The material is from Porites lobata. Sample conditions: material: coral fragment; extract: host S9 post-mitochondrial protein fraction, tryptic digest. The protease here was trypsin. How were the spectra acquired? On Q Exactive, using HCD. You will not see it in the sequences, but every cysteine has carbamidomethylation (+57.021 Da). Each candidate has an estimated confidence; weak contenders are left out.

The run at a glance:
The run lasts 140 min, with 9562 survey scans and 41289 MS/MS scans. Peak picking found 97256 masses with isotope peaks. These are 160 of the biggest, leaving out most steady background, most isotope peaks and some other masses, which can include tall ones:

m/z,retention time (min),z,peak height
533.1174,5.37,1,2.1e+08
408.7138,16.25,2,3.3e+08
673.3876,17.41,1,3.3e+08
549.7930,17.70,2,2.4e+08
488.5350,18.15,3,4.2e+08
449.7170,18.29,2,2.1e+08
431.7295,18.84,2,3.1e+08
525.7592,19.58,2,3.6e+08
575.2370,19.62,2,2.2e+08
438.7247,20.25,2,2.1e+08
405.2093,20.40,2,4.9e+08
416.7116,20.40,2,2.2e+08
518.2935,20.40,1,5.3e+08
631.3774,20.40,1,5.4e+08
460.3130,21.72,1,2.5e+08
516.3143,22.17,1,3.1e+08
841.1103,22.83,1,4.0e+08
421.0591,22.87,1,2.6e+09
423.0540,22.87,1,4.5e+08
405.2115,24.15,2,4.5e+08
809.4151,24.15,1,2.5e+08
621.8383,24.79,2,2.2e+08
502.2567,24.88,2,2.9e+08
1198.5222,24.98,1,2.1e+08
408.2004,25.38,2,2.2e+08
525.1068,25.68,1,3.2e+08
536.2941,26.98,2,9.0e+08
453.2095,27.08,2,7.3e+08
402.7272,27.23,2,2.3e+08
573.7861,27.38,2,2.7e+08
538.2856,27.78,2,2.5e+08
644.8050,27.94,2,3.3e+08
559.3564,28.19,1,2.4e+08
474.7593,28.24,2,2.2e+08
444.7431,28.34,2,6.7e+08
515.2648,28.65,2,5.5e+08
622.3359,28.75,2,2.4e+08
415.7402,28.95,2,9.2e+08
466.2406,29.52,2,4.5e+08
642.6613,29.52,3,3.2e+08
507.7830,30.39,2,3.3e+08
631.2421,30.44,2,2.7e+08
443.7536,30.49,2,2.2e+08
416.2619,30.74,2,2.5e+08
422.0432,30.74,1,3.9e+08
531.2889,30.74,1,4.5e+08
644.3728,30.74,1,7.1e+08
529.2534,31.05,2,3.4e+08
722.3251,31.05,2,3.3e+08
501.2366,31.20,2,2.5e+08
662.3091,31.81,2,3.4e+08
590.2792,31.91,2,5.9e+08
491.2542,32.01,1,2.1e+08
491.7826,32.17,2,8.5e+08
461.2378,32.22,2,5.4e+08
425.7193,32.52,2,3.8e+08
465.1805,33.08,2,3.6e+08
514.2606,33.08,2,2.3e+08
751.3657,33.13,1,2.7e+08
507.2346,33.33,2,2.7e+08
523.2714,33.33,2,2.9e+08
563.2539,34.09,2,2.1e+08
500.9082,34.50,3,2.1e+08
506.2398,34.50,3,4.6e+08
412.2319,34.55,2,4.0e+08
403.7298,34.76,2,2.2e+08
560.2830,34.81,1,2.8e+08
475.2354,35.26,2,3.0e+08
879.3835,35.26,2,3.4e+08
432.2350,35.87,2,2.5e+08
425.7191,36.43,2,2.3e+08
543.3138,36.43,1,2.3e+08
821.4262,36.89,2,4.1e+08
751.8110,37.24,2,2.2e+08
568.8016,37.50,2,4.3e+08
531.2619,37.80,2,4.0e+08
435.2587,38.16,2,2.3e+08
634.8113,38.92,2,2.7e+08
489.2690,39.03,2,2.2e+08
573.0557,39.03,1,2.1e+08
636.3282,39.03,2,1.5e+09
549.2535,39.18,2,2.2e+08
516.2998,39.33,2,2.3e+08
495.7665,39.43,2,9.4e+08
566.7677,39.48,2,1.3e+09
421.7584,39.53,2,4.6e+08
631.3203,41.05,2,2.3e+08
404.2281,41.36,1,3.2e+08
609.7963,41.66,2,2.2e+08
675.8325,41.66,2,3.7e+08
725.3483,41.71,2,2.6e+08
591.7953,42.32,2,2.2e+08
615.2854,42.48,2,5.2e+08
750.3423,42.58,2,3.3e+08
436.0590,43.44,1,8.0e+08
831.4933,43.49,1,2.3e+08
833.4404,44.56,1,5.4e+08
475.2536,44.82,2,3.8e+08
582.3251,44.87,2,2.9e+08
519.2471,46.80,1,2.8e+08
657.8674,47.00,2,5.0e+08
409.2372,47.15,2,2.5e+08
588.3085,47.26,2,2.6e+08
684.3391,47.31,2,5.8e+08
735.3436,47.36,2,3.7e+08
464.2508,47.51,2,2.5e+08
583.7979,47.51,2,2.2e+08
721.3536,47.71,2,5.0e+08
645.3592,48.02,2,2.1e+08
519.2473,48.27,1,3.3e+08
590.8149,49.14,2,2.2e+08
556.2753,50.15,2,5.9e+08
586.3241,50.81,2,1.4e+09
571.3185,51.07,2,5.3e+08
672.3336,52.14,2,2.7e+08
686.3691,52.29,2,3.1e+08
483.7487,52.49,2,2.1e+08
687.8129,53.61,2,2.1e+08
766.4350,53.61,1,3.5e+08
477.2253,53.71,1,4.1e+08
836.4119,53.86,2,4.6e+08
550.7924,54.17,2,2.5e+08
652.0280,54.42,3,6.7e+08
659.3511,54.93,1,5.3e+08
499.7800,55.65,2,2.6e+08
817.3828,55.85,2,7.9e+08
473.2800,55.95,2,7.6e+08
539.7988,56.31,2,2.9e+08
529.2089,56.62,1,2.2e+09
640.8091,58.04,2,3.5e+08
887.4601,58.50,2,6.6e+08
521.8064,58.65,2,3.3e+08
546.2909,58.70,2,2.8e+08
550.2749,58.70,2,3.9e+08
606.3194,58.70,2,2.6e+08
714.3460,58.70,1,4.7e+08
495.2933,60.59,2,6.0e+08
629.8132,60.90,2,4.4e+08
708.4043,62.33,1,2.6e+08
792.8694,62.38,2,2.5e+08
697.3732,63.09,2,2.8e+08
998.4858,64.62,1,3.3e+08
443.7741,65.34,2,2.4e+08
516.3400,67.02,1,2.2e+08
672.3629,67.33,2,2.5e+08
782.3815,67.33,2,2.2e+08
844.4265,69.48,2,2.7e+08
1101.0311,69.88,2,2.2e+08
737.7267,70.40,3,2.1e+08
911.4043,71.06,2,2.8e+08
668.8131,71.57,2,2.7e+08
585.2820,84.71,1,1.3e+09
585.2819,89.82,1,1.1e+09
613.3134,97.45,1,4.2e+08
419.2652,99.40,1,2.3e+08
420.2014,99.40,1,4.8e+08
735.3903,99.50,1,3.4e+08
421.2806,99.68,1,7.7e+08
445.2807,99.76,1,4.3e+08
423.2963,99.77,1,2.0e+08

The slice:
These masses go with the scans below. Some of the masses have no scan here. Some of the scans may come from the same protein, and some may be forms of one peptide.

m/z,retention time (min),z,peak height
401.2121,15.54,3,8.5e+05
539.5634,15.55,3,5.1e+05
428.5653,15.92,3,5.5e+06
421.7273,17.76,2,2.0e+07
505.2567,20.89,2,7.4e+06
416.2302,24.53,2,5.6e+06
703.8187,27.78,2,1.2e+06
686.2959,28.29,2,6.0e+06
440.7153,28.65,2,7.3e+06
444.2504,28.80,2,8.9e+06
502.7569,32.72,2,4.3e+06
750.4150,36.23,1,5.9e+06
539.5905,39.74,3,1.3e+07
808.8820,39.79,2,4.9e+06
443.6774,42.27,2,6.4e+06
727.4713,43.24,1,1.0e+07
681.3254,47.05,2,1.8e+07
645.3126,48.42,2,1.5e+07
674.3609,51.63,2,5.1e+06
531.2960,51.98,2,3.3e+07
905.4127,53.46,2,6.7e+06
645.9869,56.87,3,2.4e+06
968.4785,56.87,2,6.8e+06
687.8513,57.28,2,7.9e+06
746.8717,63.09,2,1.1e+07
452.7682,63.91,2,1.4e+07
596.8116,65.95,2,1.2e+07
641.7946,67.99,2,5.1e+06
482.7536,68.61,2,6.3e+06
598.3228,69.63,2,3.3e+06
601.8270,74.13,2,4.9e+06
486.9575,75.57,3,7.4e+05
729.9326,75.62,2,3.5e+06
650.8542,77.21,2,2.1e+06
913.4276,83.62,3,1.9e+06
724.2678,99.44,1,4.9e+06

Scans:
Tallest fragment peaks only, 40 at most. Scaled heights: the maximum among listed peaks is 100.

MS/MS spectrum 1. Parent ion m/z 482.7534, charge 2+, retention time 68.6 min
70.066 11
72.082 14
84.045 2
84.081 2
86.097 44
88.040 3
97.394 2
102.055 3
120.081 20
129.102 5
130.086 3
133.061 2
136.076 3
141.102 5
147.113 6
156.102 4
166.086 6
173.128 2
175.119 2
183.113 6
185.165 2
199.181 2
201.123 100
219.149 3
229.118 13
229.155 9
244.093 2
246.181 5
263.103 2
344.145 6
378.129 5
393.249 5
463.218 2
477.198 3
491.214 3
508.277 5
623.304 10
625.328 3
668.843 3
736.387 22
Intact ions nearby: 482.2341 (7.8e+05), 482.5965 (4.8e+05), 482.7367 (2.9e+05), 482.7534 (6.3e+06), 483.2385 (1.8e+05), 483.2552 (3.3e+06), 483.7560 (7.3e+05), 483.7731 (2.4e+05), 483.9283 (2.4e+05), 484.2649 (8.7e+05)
Suggested sequence: DIIDDFVK
Estimated probability: 0.99
Competing matches: none close
Source protein: Transcriptional activator protein Pur-alpha (PLOB_00009117, A0ABN8QPB9)
Fragment assignments: V immonium (72.082); K-NH3 immonium (84.081); L/I immonium (86.097); a1 (88.040); F immonium (120.081); y1-H2O (129.102); y1-NH3 (130.086); y1 (147.113); a2 (201.123); b2 (229.118); y2-NH3 (229.155); y2 (246.181); DF internal (263.103); IDD internal (344.145); DDF internal (378.129); y3 (393.249); DDFV internal (477.198); IDDF internal (491.214); y4 (508.277); y5 (623.304); y6 (736.387)

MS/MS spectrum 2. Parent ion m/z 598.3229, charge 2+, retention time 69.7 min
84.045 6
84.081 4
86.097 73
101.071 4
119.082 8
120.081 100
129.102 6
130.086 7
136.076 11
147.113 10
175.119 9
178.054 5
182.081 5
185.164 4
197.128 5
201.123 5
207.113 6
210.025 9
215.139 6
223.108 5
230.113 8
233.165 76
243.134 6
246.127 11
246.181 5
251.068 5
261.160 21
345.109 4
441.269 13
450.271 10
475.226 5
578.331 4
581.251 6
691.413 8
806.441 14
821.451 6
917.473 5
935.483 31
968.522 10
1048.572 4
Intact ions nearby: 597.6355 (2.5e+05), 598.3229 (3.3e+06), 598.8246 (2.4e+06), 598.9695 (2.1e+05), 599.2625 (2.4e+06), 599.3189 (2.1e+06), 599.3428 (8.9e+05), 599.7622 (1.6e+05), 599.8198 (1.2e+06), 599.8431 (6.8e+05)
Suggested sequence: FLEDLQGFVK
Estimated probability: 0.99
Competing matches: none close
Source protein: Complement component 1 Q subcomponent-binding protein, mitochondrial (PLOB_00011405, A0ABN8NFH8)
Fragment assignments: E-H2O immonium (84.045); K-NH3 immonium (84.081); L/I immonium (86.097); Q immonium (101.071); F immonium (120.081); y1-H2O (129.102); y1-NH3 (130.086); y1 (147.113); LE-CO internal (215.139); a2 (233.165); LE internal (243.134); y2 (246.181); b2 (261.160); y4 (450.271); y5 (578.331); y6 (691.413); y7 (806.441); y8-H2O (917.473); y8 (935.483); y9 (1048.572)

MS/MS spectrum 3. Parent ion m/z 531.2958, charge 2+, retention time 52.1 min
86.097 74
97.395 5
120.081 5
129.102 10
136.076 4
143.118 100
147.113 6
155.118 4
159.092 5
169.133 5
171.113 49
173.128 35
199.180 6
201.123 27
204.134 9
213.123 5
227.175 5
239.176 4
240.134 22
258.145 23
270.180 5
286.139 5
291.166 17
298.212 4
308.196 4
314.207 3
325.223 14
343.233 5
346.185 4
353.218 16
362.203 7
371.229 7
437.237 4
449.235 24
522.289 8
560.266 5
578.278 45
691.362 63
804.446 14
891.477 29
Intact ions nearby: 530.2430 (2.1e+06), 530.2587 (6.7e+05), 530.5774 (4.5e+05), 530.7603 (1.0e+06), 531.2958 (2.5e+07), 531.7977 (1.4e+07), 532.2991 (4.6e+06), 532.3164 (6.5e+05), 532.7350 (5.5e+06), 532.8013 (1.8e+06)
Suggested sequence: GLSLLESASGK
Estimated probability: 0.75
Competing matches: something unlisted 0.25
Fragment assignments: L/I immonium (86.097); y1-H2O (129.102); a2 (143.118); y1 (147.113); b2 (171.113); LS-CO internal (173.128); LL-CO internal (199.180); LS internal (201.123); y2 (204.134); LL internal (227.175); b3-H2O (240.134); b3 (258.145); y3 (291.166); LSL internal (314.207); a4 (343.233); y7++ (346.185); b4-H2O (353.218); y4 (362.203); b4 (371.229); y9-H2O++ (437.237); y5 (449.235); precursor-H2O++ (522.289); y6-H2O (560.266); y6 (578.278); y7 (691.362); y8 (804.446); y9 (891.477)

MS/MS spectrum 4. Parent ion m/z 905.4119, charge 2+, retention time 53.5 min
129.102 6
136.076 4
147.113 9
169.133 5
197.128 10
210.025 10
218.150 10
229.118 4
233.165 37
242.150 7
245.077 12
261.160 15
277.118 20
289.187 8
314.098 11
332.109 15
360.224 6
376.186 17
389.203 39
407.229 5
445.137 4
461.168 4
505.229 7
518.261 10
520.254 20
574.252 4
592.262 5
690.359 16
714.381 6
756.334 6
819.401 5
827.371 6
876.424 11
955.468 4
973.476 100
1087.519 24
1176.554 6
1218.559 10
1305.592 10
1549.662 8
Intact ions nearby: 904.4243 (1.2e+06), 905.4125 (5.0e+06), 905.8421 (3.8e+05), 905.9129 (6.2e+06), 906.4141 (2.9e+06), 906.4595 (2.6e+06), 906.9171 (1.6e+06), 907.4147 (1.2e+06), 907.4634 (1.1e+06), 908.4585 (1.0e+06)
Suggested sequence: FIDESMNPGEGICAAAK
Estimated probability: 0.99
Competing matches: none close
Source protein: UspA domain-containing protein (PLOB_00050007, A0ABN8Q3E5)
Fragment assignments: y1-H2O (129.102); y1 (147.113); y2 (218.150); ID internal (229.118); a2 (233.165); DE internal (245.077); b2 (261.160); y3 (289.187); DES-H2O internal (314.098); DES internal (332.109); y4 (360.224); b3 (376.186); b4 (505.229); y5 (520.254); b5-H2O (574.252); b5 (592.262); y7 (690.359); y8 (819.401); y9 (876.424); y10-H2O (955.468); y10 (973.476); y11 (1087.519); y12 (1218.559); y13 (1305.592); y15 (1549.662)

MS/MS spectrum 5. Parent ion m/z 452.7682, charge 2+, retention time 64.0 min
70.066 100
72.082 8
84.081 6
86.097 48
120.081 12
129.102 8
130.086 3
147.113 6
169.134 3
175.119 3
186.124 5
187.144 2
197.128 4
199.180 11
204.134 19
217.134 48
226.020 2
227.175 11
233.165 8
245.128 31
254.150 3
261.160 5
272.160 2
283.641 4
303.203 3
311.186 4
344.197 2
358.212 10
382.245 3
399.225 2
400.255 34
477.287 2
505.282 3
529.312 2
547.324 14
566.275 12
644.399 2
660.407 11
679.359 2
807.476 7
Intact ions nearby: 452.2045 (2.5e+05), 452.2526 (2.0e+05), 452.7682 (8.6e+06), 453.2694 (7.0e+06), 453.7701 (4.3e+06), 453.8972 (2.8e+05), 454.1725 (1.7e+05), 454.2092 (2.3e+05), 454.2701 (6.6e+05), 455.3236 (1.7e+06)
Suggested sequence: PFIFPVGK
Estimated probability: 0.99
Competing matches: none close
Source protein: peptidylprolyl isomerase (PLOB_00029504, A0ABN8NUM5)
Fragment assignments: P immonium (70.066); V immonium (72.082); K-NH3 immonium (84.081); L/I immonium (86.097); F immonium (120.081); y1-H2O (129.102); y1-NH3 (130.086); y1 (147.113); PV-CO internal (169.134); y2-H2O (186.124); PV internal (197.128); y2 (204.134); a2 (217.134); FI-CO internal (233.165); b2 (245.128); PVG internal (254.150); FI internal (261.160); y3 (303.203); FPV internal (344.197); b3 (358.212); y4-H2O (382.245); y4 (400.255); a4 (477.287); b4 (505.282); y5 (547.324); y6 (660.407); y7 (807.476)

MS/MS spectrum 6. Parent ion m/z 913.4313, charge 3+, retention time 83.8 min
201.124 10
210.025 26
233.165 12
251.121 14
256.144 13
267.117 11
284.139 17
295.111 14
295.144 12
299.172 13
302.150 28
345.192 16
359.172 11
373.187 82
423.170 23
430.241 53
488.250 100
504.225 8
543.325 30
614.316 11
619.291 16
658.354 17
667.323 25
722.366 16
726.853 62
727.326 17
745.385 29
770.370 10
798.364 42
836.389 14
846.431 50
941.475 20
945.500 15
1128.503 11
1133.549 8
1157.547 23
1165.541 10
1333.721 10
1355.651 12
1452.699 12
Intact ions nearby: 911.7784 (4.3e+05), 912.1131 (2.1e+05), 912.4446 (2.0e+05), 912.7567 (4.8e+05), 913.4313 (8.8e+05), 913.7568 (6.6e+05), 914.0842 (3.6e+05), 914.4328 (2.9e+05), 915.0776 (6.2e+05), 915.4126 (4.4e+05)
Suggested sequence: NALSEVLEQYGSDEEEVTSDLPASR
Estimated probability: 0.90
Competing matches: none close
Source protein: Transcriptional activator protein Pur-alpha (PLOB_00009117, A0ABN8QPB9)
Fragment assignments: b3 (299.172); y4 (430.241); y5 (543.325); b6 (614.316); y6 (658.354); y7 (745.385); y8 (846.431); y9 (945.500)

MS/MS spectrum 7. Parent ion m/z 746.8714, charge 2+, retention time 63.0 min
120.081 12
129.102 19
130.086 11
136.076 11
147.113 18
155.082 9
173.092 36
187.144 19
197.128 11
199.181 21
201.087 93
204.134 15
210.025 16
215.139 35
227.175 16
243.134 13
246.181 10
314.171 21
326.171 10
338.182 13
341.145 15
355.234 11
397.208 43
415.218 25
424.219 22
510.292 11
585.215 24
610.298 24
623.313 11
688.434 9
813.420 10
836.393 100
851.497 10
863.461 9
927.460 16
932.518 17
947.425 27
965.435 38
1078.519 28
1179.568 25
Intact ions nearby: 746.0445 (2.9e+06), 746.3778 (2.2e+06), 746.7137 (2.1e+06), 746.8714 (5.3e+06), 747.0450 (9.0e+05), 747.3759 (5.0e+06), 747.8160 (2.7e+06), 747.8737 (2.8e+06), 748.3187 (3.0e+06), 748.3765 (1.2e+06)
Suggested sequence: AELTIEPEWGYGK
Estimated probability: 0.99
Competing matches: none close
Source protein: peptidylprolyl isomerase (PLOB_00029504, A0ABN8NUM5)
Fragment assignments: y1-H2O (129.102); y1-NH3 (130.086); Y immonium (136.076); y1 (147.113); a2 (173.092); LT-CO internal (187.144); LT-H2O internal (197.128); b2 (201.087); y2 (204.134); LT internal (215.139); EL internal (243.134); b3 (314.171); b4-H2O (397.208); b4 (415.218); y4 (424.219); b5-H2O (510.292); y5 (610.298); y7 (836.393); y8-H2O (947.425); y8 (965.435); y9 (1078.519); y10 (1179.568)

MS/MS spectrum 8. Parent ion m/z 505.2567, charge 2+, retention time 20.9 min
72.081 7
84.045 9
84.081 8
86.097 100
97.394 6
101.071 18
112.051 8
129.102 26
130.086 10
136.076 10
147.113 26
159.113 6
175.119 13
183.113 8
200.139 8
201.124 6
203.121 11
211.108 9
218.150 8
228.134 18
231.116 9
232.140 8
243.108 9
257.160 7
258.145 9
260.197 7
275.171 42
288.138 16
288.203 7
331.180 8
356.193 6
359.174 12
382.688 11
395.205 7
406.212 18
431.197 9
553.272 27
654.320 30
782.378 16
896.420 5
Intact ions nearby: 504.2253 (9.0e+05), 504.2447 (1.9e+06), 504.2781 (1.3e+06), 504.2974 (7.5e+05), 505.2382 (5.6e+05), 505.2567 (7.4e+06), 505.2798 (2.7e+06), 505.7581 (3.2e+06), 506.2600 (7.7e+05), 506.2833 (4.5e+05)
Suggested sequence: INQTGTYGR
Estimated probability: 0.99
Competing matches: none close
Source protein: Transcriptional activator protein Pur-alpha (PLOB_00009117, A0ABN8QPB9)
Fragment assignments: Q-NH3 immonium (84.045); L/I immonium (86.097); Q immonium (101.071); Y immonium (136.076); y1 (175.119); a2 (200.139); b2-NH3 (211.108); b2 (228.134); y2 (232.140); NQ internal (243.108); b3 (356.193); y7-H2O++ (382.688); y3 (395.205); y5 (553.272); y6 (654.320); y7 (782.378); y8 (896.420)

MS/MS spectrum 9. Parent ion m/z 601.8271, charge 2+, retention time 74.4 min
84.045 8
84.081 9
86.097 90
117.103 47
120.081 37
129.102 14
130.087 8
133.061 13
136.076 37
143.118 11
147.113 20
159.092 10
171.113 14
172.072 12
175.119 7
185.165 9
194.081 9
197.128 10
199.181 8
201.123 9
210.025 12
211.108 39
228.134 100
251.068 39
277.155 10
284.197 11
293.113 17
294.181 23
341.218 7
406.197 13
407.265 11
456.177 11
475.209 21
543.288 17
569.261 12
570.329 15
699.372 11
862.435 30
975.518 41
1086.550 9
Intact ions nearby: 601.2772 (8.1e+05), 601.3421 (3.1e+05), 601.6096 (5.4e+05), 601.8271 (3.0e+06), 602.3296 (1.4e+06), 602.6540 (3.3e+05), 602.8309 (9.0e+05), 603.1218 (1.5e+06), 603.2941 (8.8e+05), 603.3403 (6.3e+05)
Suggested sequence: VQIYEYLFK
Estimated probability: 0.99
Competing matches: none close
Source protein: 40S ribosomal protein S10 (PLOB_00021810, A0ABN8RLG0)
Fragment assignments: E-H2O immonium (84.045); K-NH3 immonium (84.081); L/I immonium (86.097); F immonium (120.081); y1-H2O (129.102); y1-NH3 (130.087); Y immonium (136.076); y1 (147.113); b2-NH3 (211.108); b2 (228.134); y2-NH3 (277.155); YE internal (293.113); y2 (294.181); b3 (341.218); IYE internal (406.197); y3 (407.265); YEY internal (456.177); y8-H2O++ (543.288); IYEY internal (569.261); y4 (570.329); y5 (699.372); y6 (862.435); y7 (975.518); y8-NH3 (1086.550)

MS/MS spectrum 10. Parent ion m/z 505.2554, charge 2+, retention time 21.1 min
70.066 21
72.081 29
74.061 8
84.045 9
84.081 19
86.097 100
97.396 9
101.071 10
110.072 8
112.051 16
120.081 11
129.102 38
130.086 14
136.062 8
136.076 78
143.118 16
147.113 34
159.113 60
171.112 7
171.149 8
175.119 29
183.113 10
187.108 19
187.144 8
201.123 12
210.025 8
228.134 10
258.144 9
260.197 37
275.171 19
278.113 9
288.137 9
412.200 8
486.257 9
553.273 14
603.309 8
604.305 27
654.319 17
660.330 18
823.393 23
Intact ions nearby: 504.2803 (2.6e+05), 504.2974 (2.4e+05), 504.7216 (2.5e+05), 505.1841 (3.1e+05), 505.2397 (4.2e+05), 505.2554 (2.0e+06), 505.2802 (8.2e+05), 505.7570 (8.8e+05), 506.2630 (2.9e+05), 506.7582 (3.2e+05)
Same precursor as scan 8 and at about the same time. The peaks in common include scan 8's b2, y1, y5 and y6.
Suggested sequence: INQTGTYGR
Estimated probability: 0.98
Competing matches: none close
Source protein: Transcriptional activator protein Pur-alpha (PLOB_00009117, A0ABN8QPB9)
Fragment assignments: T immonium (74.061); Q-NH3 immonium (84.045); L/I immonium (86.097); Q immonium (101.071); Y immonium (136.076); y1 (175.119); b2 (228.134); y5 (553.273); y6 (654.319)

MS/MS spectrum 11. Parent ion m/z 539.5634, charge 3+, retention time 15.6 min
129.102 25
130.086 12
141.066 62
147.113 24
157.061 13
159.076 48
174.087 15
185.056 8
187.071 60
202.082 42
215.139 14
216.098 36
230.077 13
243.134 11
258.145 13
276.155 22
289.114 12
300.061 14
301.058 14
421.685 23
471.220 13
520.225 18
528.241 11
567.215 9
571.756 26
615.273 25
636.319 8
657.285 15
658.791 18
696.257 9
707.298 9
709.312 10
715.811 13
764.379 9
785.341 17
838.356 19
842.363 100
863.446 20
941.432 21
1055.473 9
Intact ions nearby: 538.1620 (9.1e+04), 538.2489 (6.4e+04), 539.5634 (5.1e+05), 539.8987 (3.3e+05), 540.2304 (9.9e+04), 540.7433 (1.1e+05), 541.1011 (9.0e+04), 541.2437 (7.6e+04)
Suggested sequence: ADNSSSNVGGAHDEEK
Estimated probability: 0.99
Competing matches: none close
Source protein: Titin-like (PLOB_00050226, A0ABN8Q0A6)
Fragment assignments: y1-H2O (129.102); y1-NH3 (130.086); y1 (147.113); a2 (159.076); NS-CO internal (174.087); b2 (187.071); NS internal (202.082); DN internal (230.077); y2-H2O (258.145); y2 (276.155); NSS internal (289.114); y8++ (421.685); y9++ (471.220); y4 (520.225); y10++ (528.241); y11++ (571.756); y12++ (615.273); y5 (657.285); y13++ (658.791); y14-NH3++ (707.298); y14++ (715.811); y7 (785.341); y8 (842.363); y9 (941.432); y10 (1055.473)

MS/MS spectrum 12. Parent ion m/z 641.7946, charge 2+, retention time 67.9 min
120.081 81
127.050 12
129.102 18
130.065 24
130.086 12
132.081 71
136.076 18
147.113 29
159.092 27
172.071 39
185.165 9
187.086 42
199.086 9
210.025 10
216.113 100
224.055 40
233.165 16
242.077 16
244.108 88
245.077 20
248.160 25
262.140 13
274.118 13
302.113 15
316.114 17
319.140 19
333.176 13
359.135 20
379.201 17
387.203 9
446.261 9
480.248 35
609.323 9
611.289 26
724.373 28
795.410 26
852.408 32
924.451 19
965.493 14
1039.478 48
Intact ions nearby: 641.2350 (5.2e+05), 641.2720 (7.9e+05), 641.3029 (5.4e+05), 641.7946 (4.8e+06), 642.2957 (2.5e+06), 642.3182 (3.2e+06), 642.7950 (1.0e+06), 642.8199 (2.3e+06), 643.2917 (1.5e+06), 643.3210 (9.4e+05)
Suggested sequence: GWDEALMTMTK
Estimated probability: 0.99
Competing matches: none close
Source protein: peptidylprolyl isomerase (PLOB_00029504, A0ABN8NUM5)
Fragment assignments: y1-H2O (129.102); y1-NH3 (130.086); y1 (147.113); W immonium (159.092); a2 (216.113); b2 (244.108); DE internal (245.077); y2 (248.160); WD-CO internal (274.118); WD internal (302.113); DEA internal (316.114); b3 (359.135); y3 (379.201); y4 (480.248); y5 (611.289); y6 (724.373); y7 (795.410); y8 (924.451); y9 (1039.478)
Apparently also in the isolation window: GNFLDQYLADK (2+, m/z 642.32): b2 (172.071); y2 (262.140); b3 (319.140); y3 (333.176); y4 (446.261); y5 (609.323); y7 (852.408); y8 (965.493)

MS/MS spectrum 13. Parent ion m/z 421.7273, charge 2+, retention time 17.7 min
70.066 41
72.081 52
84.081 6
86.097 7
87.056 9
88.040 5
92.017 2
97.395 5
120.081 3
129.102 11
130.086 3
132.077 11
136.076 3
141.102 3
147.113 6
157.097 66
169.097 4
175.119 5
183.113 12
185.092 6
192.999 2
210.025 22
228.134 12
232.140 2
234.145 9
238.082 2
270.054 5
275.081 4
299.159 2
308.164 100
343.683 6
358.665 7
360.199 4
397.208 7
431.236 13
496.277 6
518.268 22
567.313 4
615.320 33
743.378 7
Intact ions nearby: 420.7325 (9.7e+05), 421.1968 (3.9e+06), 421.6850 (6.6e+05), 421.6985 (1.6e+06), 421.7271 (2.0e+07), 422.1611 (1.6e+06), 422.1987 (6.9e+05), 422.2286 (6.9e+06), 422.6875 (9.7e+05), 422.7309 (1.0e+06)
Suggested sequence: unknown

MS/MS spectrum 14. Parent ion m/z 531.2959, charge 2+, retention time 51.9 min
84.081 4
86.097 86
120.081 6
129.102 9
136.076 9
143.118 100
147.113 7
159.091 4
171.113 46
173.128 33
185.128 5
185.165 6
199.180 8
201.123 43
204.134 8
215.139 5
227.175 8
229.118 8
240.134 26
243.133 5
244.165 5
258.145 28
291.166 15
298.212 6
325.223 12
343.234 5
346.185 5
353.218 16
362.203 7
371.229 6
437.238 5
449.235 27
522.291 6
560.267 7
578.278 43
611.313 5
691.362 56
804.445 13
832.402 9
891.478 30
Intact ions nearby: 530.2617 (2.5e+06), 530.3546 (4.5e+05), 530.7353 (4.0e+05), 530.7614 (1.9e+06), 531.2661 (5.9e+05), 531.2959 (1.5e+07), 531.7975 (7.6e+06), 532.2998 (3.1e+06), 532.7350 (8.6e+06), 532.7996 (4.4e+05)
Suggested sequence: GLSLLESASGK
Estimated probability: 0.75
Competing matches: something unlisted 0.25
Fragment assignments: K-NH3 immonium (84.081); L/I immonium (86.097); y1-H2O (129.102); a2 (143.118); y1 (147.113); b2 (171.113); LS-CO internal (173.128); LL-CO internal (199.180); LS internal (201.123); y2 (204.134); LE-CO internal (215.139); LL internal (227.175); b3-H2O (240.134); LE internal (243.133); b3 (258.145); y3 (291.166); a4 (343.234); y7++ (346.185); b4-H2O (353.218); y4 (362.203); b4 (371.229); y9-H2O++ (437.238); y5 (449.235); precursor-H2O++ (522.291); y6-H2O (560.267); y6 (578.278); y7 (691.362); y8 (804.445); y9 (891.478)

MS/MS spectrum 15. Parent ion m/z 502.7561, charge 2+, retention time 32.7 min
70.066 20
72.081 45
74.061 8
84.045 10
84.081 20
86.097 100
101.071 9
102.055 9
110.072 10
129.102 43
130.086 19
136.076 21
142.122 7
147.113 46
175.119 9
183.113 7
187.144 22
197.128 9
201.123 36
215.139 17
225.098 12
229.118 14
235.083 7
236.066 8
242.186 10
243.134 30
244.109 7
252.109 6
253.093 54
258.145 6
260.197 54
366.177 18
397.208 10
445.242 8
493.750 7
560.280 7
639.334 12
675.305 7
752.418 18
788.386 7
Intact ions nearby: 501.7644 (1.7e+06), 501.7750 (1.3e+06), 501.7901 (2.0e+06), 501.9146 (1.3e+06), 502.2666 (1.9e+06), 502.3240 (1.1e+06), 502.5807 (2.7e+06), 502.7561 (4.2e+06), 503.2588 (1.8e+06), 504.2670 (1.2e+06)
Suggested sequence: DHLIESYK
Estimated probability: 0.99
Competing matches: none close
Source protein: peptidylprolyl isomerase (PLOB_00029504, A0ABN8NUM5)
Fragment assignments: E-H2O immonium (84.045); K-NH3 immonium (84.081); L/I immonium (86.097); E immonium (102.055); H immonium (110.072); y1-H2O (129.102); y1-NH3 (130.086); Y immonium (136.076); y1 (147.113); IE-CO internal (215.139); a2 (225.098); b2-H2O (235.083); IE internal (243.134); b2 (253.093); b3 (366.177); y3 (397.208); y7++ (445.242); precursor-H2O++ (493.750); y5 (639.334); y6 (752.418)

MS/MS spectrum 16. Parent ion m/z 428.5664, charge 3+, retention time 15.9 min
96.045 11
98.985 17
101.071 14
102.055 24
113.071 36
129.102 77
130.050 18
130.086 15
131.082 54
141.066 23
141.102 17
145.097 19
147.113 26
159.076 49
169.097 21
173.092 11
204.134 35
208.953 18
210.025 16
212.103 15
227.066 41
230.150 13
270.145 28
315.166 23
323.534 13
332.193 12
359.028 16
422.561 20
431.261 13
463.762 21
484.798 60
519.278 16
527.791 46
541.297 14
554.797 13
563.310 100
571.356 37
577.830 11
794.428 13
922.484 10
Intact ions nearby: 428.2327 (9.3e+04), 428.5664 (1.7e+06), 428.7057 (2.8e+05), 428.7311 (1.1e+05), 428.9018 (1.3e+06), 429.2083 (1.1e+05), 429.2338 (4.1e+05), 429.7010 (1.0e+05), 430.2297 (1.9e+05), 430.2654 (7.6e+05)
Suggested sequence: GTAQRPNGAVQGK
Estimated probability: 0.99
Competing matches: none close
Source protein: Rab5 (PLOB_00015161, A0ABN8R4R0)
Fragment assignments: Q immonium (101.071); y1-H2O (129.102); y1-NH3 (130.086); a2 (131.082); b2-H2O (141.066); TA-CO internal (145.097); y1 (147.113); b2 (159.076); TA internal (173.092); y2 (204.134); b3-H2O (212.103); y3-NH3 (315.166); y3 (332.193); precursor-H2O+++ (422.561); y4 (431.261); y9++ (463.762); y10-NH3++ (519.278); y10++ (527.791); y11-NH3++ (554.797); y11++ (563.310)

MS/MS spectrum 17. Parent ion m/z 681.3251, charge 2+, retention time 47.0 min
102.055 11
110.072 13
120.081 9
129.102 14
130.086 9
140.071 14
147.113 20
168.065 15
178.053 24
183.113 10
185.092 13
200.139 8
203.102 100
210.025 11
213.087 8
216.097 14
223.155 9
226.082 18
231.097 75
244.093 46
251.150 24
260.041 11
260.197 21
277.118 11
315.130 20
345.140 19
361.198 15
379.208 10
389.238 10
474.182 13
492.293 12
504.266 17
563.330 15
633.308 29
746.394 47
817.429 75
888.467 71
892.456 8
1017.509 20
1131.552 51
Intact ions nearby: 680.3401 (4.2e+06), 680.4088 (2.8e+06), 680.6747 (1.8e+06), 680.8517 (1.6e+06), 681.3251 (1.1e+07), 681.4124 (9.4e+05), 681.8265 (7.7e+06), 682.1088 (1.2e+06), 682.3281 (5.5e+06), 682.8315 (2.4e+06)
Suggested sequence: TENEAALEDELK
Estimated probability: 0.99
Competing matches: none close
Source protein: peptidylprolyl isomerase (PLOB_00029504, A0ABN8NUM5)
Fragment assignments: E immonium (102.055); y1-H2O (129.102); y1-NH3 (130.086); y1 (147.113); a2 (203.102); b2-H2O (213.087); EN-CO internal (216.097); EN-H2O internal (226.082); b2 (231.097); EN internal (244.093); y2 (260.197); NEA internal (315.130); b3 (345.140); y3 (389.238); b4 (474.182); y4 (504.266); y5 (633.308); y6 (746.394); y7 (817.429); y8 (888.467); y9 (1017.509); y10 (1131.552)

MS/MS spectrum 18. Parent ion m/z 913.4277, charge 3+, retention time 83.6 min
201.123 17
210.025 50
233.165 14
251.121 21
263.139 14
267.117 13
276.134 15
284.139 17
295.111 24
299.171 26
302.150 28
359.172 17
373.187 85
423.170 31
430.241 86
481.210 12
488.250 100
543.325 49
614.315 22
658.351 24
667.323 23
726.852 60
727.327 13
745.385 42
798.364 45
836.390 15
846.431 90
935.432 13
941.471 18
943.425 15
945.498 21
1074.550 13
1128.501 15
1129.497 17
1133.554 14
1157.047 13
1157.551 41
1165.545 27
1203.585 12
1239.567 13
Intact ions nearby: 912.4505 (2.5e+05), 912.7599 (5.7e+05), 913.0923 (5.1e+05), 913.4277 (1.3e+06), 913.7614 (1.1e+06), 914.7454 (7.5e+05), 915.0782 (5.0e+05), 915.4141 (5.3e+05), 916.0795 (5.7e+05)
Same precursor as scan 6 and at about the same time. Recurring here: that scan's b3, b6, y4, y5, y6, y7, y8 and y9.
Suggested sequence: NALSEVLEQYGSDEEEVTSDLPASR
Estimated probability: 0.90
Competing matches: none close
Source protein: Transcriptional activator protein Pur-alpha (PLOB_00009117, A0ABN8QPB9)
Fragment assignments: b3 (299.171); y4 (430.241); y5 (543.325); b6 (614.315); y6 (658.351); y7 (745.385); y8 (846.431); y9 (945.498); y10 (1074.550); y11 (1203.585)

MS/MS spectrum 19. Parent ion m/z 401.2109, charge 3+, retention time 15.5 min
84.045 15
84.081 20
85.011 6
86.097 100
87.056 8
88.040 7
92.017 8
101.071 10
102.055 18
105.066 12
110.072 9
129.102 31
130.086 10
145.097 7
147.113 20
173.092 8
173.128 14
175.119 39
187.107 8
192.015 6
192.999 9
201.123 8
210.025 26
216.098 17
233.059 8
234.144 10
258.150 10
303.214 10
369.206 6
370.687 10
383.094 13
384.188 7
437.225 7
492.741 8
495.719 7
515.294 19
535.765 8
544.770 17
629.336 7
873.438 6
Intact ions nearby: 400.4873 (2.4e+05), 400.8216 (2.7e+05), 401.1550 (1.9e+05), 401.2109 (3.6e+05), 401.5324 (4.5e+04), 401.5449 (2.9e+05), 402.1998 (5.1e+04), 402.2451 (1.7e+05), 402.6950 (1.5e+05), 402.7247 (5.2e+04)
Suggested sequence: ISQTSHSVQSK
Estimated probability: 0.99
Competing matches: none close
Source protein: non-specific serine/threonine protein kinase (PLOB_00004979, A0ABN8QG85)
Fragment assignments: Q-NH3 immonium (84.045); K-NH3 immonium (84.081); L/I immonium (86.097); Q immonium (101.071); H immonium (110.072); y1-H2O (129.102); y1-NH3 (130.086); y1 (147.113); y3-NH3++ (173.092); a2 (173.128); b2 (201.123); y2 (234.144); y8++ (437.225); y9-NH3++ (492.741); y10-H2O++ (535.765); y10++ (544.770); y8 (873.438)

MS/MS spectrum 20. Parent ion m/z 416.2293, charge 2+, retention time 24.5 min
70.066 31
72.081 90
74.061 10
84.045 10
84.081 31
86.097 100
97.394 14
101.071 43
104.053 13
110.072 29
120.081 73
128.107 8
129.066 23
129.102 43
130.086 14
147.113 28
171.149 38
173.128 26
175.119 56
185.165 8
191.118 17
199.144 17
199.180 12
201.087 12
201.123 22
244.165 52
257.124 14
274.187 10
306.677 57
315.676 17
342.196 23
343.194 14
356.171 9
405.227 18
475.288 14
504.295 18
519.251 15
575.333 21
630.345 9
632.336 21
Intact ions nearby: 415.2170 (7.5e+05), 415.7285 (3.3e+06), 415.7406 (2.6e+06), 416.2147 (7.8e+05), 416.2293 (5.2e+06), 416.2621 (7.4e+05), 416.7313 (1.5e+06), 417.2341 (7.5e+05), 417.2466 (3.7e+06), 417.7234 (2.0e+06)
Suggested sequence: AGQAVMVR
Estimated probability: 0.99
Competing matches: none close
Source protein: Glutamate--tRNA ligase (PLOB_00027242, A0ABN8NSF3)
Fragment assignments: V immonium (72.081); Q-NH3 immonium (84.045); a2 (101.071); M immonium (104.053); b2 (129.066); y1 (175.119); b3 (257.124); y2 (274.187); y3 (405.227); y4 (504.295); y5 (575.333)

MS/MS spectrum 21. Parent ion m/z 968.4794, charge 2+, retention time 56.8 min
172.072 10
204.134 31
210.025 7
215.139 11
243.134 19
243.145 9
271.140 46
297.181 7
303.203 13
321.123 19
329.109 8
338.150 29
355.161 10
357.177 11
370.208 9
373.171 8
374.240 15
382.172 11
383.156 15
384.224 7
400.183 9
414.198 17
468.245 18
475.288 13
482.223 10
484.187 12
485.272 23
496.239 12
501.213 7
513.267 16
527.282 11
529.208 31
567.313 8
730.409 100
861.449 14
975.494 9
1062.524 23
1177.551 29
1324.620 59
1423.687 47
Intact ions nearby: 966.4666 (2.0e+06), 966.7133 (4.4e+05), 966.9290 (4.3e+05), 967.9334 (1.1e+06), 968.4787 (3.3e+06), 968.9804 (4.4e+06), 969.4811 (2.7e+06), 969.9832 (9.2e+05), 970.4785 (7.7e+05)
Suggested sequence: LENGVVFDSNMPGTTAVGK
Estimated probability: 0.99
Competing matches: none close
Source protein: peptidylprolyl isomerase (PLOB_00029504, A0ABN8NUM5)
Fragment assignments: NG internal (172.072); y2 (204.134); a2 (215.139); b2 (243.134); NGV internal (271.140); y3 (303.203); b3 (357.177); NGVV internal (370.208); y4 (374.240); ENGV internal (400.183); b4 (414.198); y5 (475.288); a5 (485.272); b5-NH3 (496.239); b5 (513.267); PGTTAV internal (527.282); y8 (730.409); y9 (861.449); y10 (975.494); y11 (1062.524); y12 (1177.551); y13 (1324.620); y14 (1423.687)

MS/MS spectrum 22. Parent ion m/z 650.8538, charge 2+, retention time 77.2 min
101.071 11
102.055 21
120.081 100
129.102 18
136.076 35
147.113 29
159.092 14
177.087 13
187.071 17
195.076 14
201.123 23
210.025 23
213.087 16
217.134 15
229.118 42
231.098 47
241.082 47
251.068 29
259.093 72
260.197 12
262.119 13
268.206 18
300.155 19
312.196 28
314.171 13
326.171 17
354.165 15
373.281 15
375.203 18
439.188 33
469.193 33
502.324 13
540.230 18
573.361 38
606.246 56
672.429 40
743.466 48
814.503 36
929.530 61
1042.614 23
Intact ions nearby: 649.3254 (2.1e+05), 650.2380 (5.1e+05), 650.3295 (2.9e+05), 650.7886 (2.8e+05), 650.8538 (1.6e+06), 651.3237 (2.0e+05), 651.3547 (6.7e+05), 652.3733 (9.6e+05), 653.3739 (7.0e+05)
Suggested sequence: EEIDAAVAELLK
Estimated probability: 0.99
Competing matches: none close
Source protein: Glutamate--tRNA ligase (PLOB_00027242, A0ABN8NSF3)
Fragment assignments: a1 (102.055); y1-H2O (129.102); y1 (147.113); DA internal (187.071); ID-CO internal (201.123); ID internal (229.118); a2 (231.098); b2-H2O (241.082); b2 (259.093); y2 (260.197); IDA internal (300.155); AEL internal (314.171); b3-H2O (354.165); y3 (373.281); b4-H2O (469.193); y4 (502.324); b5-H2O (540.230); y5 (573.361); y6 (672.429); y7 (743.466); y8 (814.503); y9 (929.530); y10 (1042.614)

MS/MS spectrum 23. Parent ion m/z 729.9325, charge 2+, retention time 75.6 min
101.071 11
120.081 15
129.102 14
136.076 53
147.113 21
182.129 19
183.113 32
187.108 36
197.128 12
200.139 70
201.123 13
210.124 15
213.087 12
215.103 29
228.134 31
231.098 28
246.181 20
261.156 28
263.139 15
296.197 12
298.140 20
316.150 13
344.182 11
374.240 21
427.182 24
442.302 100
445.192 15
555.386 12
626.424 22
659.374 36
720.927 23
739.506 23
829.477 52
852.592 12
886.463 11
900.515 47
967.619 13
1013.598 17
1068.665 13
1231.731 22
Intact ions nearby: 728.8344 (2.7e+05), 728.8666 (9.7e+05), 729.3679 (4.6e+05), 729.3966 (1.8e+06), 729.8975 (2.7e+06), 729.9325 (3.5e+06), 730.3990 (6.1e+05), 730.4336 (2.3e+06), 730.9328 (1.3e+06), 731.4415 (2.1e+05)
Suggested sequence: QVYTDLLAIPVVK
Estimated probability: 0.99
Competing matches: none close
Source protein: Glutamate--tRNA ligase (PLOB_00027242, A0ABN8NSF3)
Fragment assignments: a1 (101.071); y1-H2O (129.102); Y immonium (136.076); y1 (147.113); PV internal (197.128); a2 (200.139); b2-H2O (210.124); b2 (228.134); y2 (246.181); VY internal (263.139); PVV internal (296.197); y4 (442.302); y5 (555.386); y6 (626.424); precursor-H2O++ (720.927); y7 (739.506); y8 (852.592); b8-H2O (886.463); y9 (967.619); y10 (1068.665); y11 (1231.731)
Apparently also in the isolation window: DVTELAGIGEVLGGK (2+, m/z 729.40): b2 (215.103); y3 (261.156); b3 (316.150); y4 (374.240); b4 (445.192); y7 (659.374); y9 (829.477); y10 (900.515); y11 (1013.598)

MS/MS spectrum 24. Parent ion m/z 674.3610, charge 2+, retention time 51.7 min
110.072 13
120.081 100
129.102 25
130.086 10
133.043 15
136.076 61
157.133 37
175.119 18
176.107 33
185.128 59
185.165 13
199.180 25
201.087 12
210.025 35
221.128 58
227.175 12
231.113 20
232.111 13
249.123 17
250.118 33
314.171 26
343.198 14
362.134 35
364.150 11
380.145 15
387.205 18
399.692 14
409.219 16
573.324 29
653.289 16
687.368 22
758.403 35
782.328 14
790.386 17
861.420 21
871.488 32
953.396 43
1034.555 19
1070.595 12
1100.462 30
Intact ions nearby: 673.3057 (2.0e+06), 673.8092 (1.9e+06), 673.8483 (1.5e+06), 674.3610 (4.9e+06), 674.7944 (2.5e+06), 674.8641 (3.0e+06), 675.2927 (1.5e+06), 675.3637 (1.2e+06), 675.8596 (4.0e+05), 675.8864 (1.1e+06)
Suggested sequence: LAEYLANPTLDK
Estimated probability: 0.99
Competing matches: none close
Source protein: ATP synthase peripheral stalk subunit OSCP, mitochondrial (PLOB_00049141, A0ABN8PZC7)
Fragment assignments: y1-H2O (129.102); y1-NH3 (130.086); Y immonium (136.076); a2 (157.133); b2 (185.128); b3 (314.171); AEY internal (364.150); y5 (573.324); y6 (687.368); y7 (758.403); y8 (871.488); y9 (1034.555)

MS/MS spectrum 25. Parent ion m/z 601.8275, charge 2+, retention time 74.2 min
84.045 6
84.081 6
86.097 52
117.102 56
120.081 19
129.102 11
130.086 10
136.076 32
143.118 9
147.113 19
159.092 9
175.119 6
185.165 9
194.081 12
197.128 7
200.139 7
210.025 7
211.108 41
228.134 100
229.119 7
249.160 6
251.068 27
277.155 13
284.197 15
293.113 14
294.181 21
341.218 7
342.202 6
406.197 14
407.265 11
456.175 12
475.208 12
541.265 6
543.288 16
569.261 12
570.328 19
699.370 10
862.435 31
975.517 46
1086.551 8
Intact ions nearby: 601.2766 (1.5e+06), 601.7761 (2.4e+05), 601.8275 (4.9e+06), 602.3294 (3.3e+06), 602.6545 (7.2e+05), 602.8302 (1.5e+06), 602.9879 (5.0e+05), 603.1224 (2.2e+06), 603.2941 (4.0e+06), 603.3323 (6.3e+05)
The same precursor as scan 9 and at about the same time. The peaks in common include scan 9's b3, y1, y2, y3, y4, y5, y6 and y7.
Suggested sequence: VQIYEYLFK
Estimated probability: 0.99
Competing matches: none close
Source protein: 40S ribosomal protein S10 (PLOB_00021810, A0ABN8RLG0)
Fragment assignments: E-H2O immonium (84.045); K-NH3 immonium (84.081); L/I immonium (86.097); F immonium (120.081); y1-H2O (129.102); y1-NH3 (130.086); Y immonium (136.076); y1 (147.113); a2 (200.139); b2-NH3 (211.108); b2 (228.134); y2-NH3 (277.155); YE internal (293.113); y2 (294.181); b3 (341.218); IYE internal (406.197); y3 (407.265); YEY internal (456.175); y8-H2O++ (543.288); IYEY internal (569.261); y4 (570.328); y5 (699.370); y6 (862.435); y7 (975.517); y8-NH3 (1086.551)

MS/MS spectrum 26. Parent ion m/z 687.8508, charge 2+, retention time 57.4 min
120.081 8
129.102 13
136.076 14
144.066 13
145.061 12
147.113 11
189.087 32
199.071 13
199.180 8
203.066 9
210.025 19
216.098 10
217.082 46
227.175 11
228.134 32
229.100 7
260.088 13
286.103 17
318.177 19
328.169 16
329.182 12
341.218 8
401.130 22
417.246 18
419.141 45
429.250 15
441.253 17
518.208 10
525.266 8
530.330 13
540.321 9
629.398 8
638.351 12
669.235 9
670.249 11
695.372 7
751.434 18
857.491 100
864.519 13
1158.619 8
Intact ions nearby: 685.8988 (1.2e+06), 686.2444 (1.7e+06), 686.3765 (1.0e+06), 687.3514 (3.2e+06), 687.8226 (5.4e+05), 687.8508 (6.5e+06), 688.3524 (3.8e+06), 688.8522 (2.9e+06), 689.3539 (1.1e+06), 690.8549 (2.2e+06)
Suggested sequence: DTSDVPMVLVGNK
Estimated probability: 0.99
Competing matches: none close
Source protein: small monomeric GTPase (PLOB_00048308, A0ABN8PXM4)
Fragment assignments: y1-H2O (129.102); y1 (147.113); a2 (189.087); b2-H2O (199.071); SD internal (203.066); b2 (217.082); PM internal (229.100); b3-H2O (286.103); y3 (318.177); VPM internal (328.169); b4-H2O (401.130); y4 (417.246); b4 (419.141); y8++ (429.250); PMVL internal (441.253); b5 (518.208); y5 (530.330); PMVLV internal (540.321); y6 (629.398); y8 (857.491); y11 (1158.619)

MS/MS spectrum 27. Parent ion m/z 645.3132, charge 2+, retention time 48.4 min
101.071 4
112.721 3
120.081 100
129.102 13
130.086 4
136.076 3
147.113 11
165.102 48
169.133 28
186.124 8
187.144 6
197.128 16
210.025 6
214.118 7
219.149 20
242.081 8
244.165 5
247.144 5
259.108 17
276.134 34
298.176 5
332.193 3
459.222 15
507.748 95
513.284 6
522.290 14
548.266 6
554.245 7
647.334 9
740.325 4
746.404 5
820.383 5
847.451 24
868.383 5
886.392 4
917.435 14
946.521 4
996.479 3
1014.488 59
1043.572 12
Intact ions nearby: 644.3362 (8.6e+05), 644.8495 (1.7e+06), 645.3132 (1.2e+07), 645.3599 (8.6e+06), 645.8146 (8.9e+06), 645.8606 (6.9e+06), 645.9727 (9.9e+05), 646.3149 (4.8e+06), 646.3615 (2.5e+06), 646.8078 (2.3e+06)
Suggested sequence: FQPPTEEWQK
Estimated probability: 0.80
Competing matches: something unlisted 0.20
Source protein: UspA domain-containing protein (PLOB_00050007, A0ABN8Q3E5), if the peptide is right
Fragment assignments: Q immonium (101.071); F immonium (120.081); y1-H2O (129.102); y1-NH3 (130.086); y1 (147.113); b2-NH3 (259.108); b2 (276.134); y7++ (459.222); y8++ (507.748); PPTEE internal (554.245); PPTEEW internal (740.325); y6 (820.383); y7 (917.435); y8-H2O (996.479); y8 (1014.488)

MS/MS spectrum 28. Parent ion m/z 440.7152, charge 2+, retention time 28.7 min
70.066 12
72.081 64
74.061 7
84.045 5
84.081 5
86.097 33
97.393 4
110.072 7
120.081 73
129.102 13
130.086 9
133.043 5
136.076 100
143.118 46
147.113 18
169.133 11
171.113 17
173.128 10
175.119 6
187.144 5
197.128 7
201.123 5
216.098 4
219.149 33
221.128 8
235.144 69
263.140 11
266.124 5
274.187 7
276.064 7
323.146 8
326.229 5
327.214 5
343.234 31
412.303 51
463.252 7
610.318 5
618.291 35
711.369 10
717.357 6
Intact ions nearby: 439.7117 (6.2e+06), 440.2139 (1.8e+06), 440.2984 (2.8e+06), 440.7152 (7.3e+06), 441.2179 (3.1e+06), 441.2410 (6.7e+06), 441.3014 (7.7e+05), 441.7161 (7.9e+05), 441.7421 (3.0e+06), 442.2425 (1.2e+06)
Suggested sequence: YVCDPVK
Estimated probability: 0.98
Competing matches: none close
Source protein: P-type domain-containing protein (PLOB_00034675, A0ABN8P4X9)
Fragment assignments: P immonium (70.066); V immonium (72.081); K-NH3 immonium (84.081); y1-H2O (129.102); y1-NH3 (130.086); C(cam) immonium (133.043); Y immonium (136.076); y1 (147.113); PV-CO internal (169.133); PV internal (197.128); a2 (235.144); b2 (263.140); CD internal (276.064); y3 (343.234); y5 (618.291); y6 (717.357)

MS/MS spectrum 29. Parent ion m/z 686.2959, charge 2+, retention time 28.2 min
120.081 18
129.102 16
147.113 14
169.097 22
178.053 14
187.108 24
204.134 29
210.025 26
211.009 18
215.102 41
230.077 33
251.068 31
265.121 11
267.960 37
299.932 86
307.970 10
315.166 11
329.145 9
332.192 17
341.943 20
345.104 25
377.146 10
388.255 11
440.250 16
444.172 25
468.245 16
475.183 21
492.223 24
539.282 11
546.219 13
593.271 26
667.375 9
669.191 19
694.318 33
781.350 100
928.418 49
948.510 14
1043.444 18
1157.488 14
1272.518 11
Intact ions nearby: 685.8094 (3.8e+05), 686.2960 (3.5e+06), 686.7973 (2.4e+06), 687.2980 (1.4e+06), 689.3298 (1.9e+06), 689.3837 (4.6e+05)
Suggested sequence: VDNDFSTTCQGK
Estimated probability: 0.99
Competing matches: none close
Source protein: UspA domain-containing protein (PLOB_00050007, A0ABN8Q3E5)
Fragment assignments: F immonium (120.081); y1-H2O (129.102); y1 (147.113); a2 (187.108); y2 (204.134); b2 (215.102); DN internal (230.077); y3-NH3 (315.166); b3 (329.145); y3 (332.192); DND internal (345.104); NDF internal (377.146); b4 (444.172); y4 (492.223); y5 (593.271); y6 (694.318); y7 (781.350); y8 (928.418); y9 (1043.444); y10 (1157.488); y11 (1272.518)

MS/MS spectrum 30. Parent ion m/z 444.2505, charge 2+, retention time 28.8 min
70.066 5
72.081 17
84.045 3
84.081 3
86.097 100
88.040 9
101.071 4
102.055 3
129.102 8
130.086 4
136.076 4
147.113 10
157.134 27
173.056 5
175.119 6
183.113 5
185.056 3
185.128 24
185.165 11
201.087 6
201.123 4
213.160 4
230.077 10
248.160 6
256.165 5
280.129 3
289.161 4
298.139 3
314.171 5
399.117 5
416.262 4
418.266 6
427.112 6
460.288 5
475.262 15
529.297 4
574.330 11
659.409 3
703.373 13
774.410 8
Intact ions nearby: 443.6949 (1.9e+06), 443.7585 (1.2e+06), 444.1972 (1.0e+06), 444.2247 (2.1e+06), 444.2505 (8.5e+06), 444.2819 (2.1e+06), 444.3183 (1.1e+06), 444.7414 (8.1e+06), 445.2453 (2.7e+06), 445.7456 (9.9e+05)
Suggested sequence: IAEVSVNR
Estimated probability: 0.99
Competing matches: none close
Source protein: Transcriptional activator protein Pur-alpha (PLOB_00009117, A0ABN8QPB9)
Fragment assignments: V immonium (72.081); E-H2O immonium (84.045); L/I immonium (86.097); E immonium (102.055); a2 (157.134); y1 (175.119); b2 (185.128); AE internal (201.087); y2 (289.161); b3 (314.171); y4 (475.262); y5 (574.330); y6 (703.373); y7 (774.410)

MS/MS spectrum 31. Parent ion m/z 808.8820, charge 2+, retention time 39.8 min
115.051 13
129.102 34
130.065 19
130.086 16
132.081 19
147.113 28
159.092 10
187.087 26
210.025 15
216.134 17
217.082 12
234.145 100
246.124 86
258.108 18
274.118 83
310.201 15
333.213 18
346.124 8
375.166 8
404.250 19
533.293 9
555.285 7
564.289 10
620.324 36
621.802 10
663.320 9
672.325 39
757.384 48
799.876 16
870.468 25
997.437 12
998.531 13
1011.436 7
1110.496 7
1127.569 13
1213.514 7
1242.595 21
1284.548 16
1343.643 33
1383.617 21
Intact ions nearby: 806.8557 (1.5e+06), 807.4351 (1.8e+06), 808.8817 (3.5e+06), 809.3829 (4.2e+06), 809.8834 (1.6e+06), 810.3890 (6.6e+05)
Suggested sequence: SWTDEQLHSEAVSK
Estimated probability: 0.99
Competing matches: none close
Source protein: peptidylprolyl isomerase (PLOB_00029504, A0ABN8NUM5)
Fragment assignments: y1-H2O (129.102); y1-NH3 (130.086); y1 (147.113); W immonium (159.092); y2-H2O (216.134); TD internal (217.082); y2 (234.145); a2 (246.124); EQ internal (258.108); b2 (274.118); y3 (333.213); TDE internal (346.124); b3 (375.166); y4 (404.250); y5 (533.293); y10-H2O++ (555.285); y10++ (564.289); y6 (620.324); y11++ (621.802); y12-H2O++ (663.320); y12++ (672.325); y7 (757.384); precursor-H2O++ (799.876); y8 (870.468); b8 (997.437); y9 (998.531); y10 (1127.569); b10 (1213.514); y11 (1242.595); b11 (1284.548); y12 (1343.643); b12 (1383.617)

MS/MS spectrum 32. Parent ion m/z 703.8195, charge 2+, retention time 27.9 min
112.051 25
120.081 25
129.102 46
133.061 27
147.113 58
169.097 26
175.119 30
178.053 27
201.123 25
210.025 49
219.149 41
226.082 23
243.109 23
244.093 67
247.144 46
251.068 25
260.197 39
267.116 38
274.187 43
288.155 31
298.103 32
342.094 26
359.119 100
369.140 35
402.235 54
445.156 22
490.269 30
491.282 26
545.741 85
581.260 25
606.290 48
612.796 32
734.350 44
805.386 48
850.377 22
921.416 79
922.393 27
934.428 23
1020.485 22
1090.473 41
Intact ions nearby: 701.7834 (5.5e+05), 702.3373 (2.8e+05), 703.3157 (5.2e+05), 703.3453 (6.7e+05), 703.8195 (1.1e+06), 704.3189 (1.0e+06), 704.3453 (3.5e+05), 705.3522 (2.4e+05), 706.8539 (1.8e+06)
Suggested sequence: DQDLEAGAPSM(+15.99)GAK isolated at M+1
Estimated probability: 0.75
Competing matches: DQDLEAGAP(+15.99)SMGAK isolated at M+1 0.25
Source protein: Glutamate--tRNA ligase (PLOB_00027242, A0ABN8NSF3)
Fragment assignments (best match): y1-H2O (129.102); y1 (147.113); y2-NH3 (201.123); b2-H2O (226.082); b2 (244.093); b3-NH3 (342.094); b3 (359.119); y6 (606.290); y8 (734.350); y9 (805.386); y10 (934.428)

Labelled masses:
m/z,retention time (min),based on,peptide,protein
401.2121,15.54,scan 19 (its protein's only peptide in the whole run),ISQTSHSVQSK,non-specific serine/threonine protein kinase (A0ABN8QG85) (rests on one peptide)
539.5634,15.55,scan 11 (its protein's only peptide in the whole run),ADNSSSNVGGAHDEEK,Titin-like (A0ABN8Q0A6) (rests on one peptide)
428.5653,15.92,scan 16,GTAQRPNGAVQGK,Rab5 (A0ABN8R4R0)
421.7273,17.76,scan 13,not assigned,-
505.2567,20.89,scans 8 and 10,INQTGTYGR,Transcriptional activator protein Pur-alpha (A0ABN8QPB9)
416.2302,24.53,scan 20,AGQAVMVR,Glutamate--tRNA ligase (A0ABN8NSF3)
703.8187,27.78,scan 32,DQDLEAGAPSM(+15.99)GAK isolated at M+1 (site uncertain),Glutamate--tRNA ligase (A0ABN8NSF3)
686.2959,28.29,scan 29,VDNDFSTTCQGK,UspA domain-containing protein (A0ABN8Q3E5)
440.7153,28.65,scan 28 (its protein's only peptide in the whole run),YVCDPVK,P-type domain-containing protein (A0ABN8P4X9) (rests on one peptide)
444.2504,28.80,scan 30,IAEVSVNR,Transcriptional activator protein Pur-alpha (A0ABN8QPB9)
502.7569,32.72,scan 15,DHLIESYK,peptidylprolyl isomerase (A0ABN8NUM5)
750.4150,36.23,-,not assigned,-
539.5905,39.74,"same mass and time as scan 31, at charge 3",SWTDEQLHSEAVSK,peptidylprolyl isomerase (A0ABN8NUM5)
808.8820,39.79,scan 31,SWTDEQLHSEAVSK,peptidylprolyl isomerase (A0ABN8NUM5)
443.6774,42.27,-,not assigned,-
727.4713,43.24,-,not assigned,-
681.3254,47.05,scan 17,TENEAALEDELK,peptidylprolyl isomerase (A0ABN8NUM5)
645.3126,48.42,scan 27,FQPPTEEWQK (uncertain),"UspA domain-containing protein (A0ABN8Q3E5), if the peptide is right"
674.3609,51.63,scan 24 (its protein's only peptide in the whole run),LAEYLANPTLDK,"ATP synthase peripheral stalk subunit OSCP, mitochondrial (A0ABN8PZC7) (rests on one peptide)"
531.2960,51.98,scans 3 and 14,GLSLLESASGK (uncertain),-
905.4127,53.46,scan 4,FIDESMNPGEGICAAAK,UspA domain-containing protein (A0ABN8Q3E5)
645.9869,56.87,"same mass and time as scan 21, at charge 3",LENGVVFDSNMPGTTAVGK,peptidylprolyl isomerase (A0ABN8NUM5)
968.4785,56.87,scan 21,LENGVVFDSNMPGTTAVGK,peptidylprolyl isomerase (A0ABN8NUM5)
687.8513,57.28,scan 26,DTSDVPMVLVGNK,small monomeric GTPase (A0ABN8PXM4)
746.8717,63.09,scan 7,AELTIEPEWGYGK,peptidylprolyl isomerase (A0ABN8NUM5)
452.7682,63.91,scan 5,PFIFPVGK,peptidylprolyl isomerase (A0ABN8NUM5)
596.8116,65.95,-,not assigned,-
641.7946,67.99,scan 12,GWDEALMTMTK,peptidylprolyl isomerase (A0ABN8NUM5)
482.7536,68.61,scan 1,DIIDDFVK,Transcriptional activator protein Pur-alpha (A0ABN8QPB9)
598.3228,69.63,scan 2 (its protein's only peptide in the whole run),FLEDLQGFVK,"Complement component 1 Q subcomponent-binding protein, mitochondrial (A0ABN8NFH8) (rests on one peptide)"
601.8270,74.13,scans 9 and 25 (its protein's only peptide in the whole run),VQIYEYLFK,40S ribosomal protein S10 (A0ABN8RLG0) (rests on one peptide)
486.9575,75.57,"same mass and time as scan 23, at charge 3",QVYTDLLAIPVVK,Glutamate--tRNA ligase (A0ABN8NSF3)
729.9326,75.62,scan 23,QVYTDLLAIPVVK,Glutamate--tRNA ligase (A0ABN8NSF3)
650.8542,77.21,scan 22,EEIDAAVAELLK,Glutamate--tRNA ligase (A0ABN8NSF3)
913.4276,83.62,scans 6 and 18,NALSEVLEQYGSDEEEVTSDLPASR,Transcriptional activator protein Pur-alpha (A0ABN8QPB9)
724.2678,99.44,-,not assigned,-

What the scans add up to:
- Scans 1, 6, 8, 10, 18 and 30: 4 peptides of Transcriptional activator protein Pur-alpha (PLOB_00009117, A0ABN8QPB9). These scans cover residues 68-75, 146-154, 172-196 and 243-250 of its 272 residues.
- Scans 4 and 29: 2 peptides of UspA domain-containing protein (PLOB_00050007, A0ABN8Q3E5). These scans cover residues 56-67 and 73-89 of its 138 residues. Scan 27 may belong here too.
- Scans 5, 7, 12, 15, 17, 21 and 31: 7 peptides of peptidylprolyl isomerase (PLOB_00029504, A0ABN8NUM5). These scans cover residues 20-33, 68-75, 85-96, 157-175, 184-191, 197-207 and 211-223 of its 245 residues.
- Scans 20, 22, 23 and 32: 4 peptides of Glutamate--tRNA ligase (PLOB_00027242, A0ABN8NSF3). These scans cover residues 820-831, 1079-1091, 1261-1268 and 1348-1361 of its 1398 residues.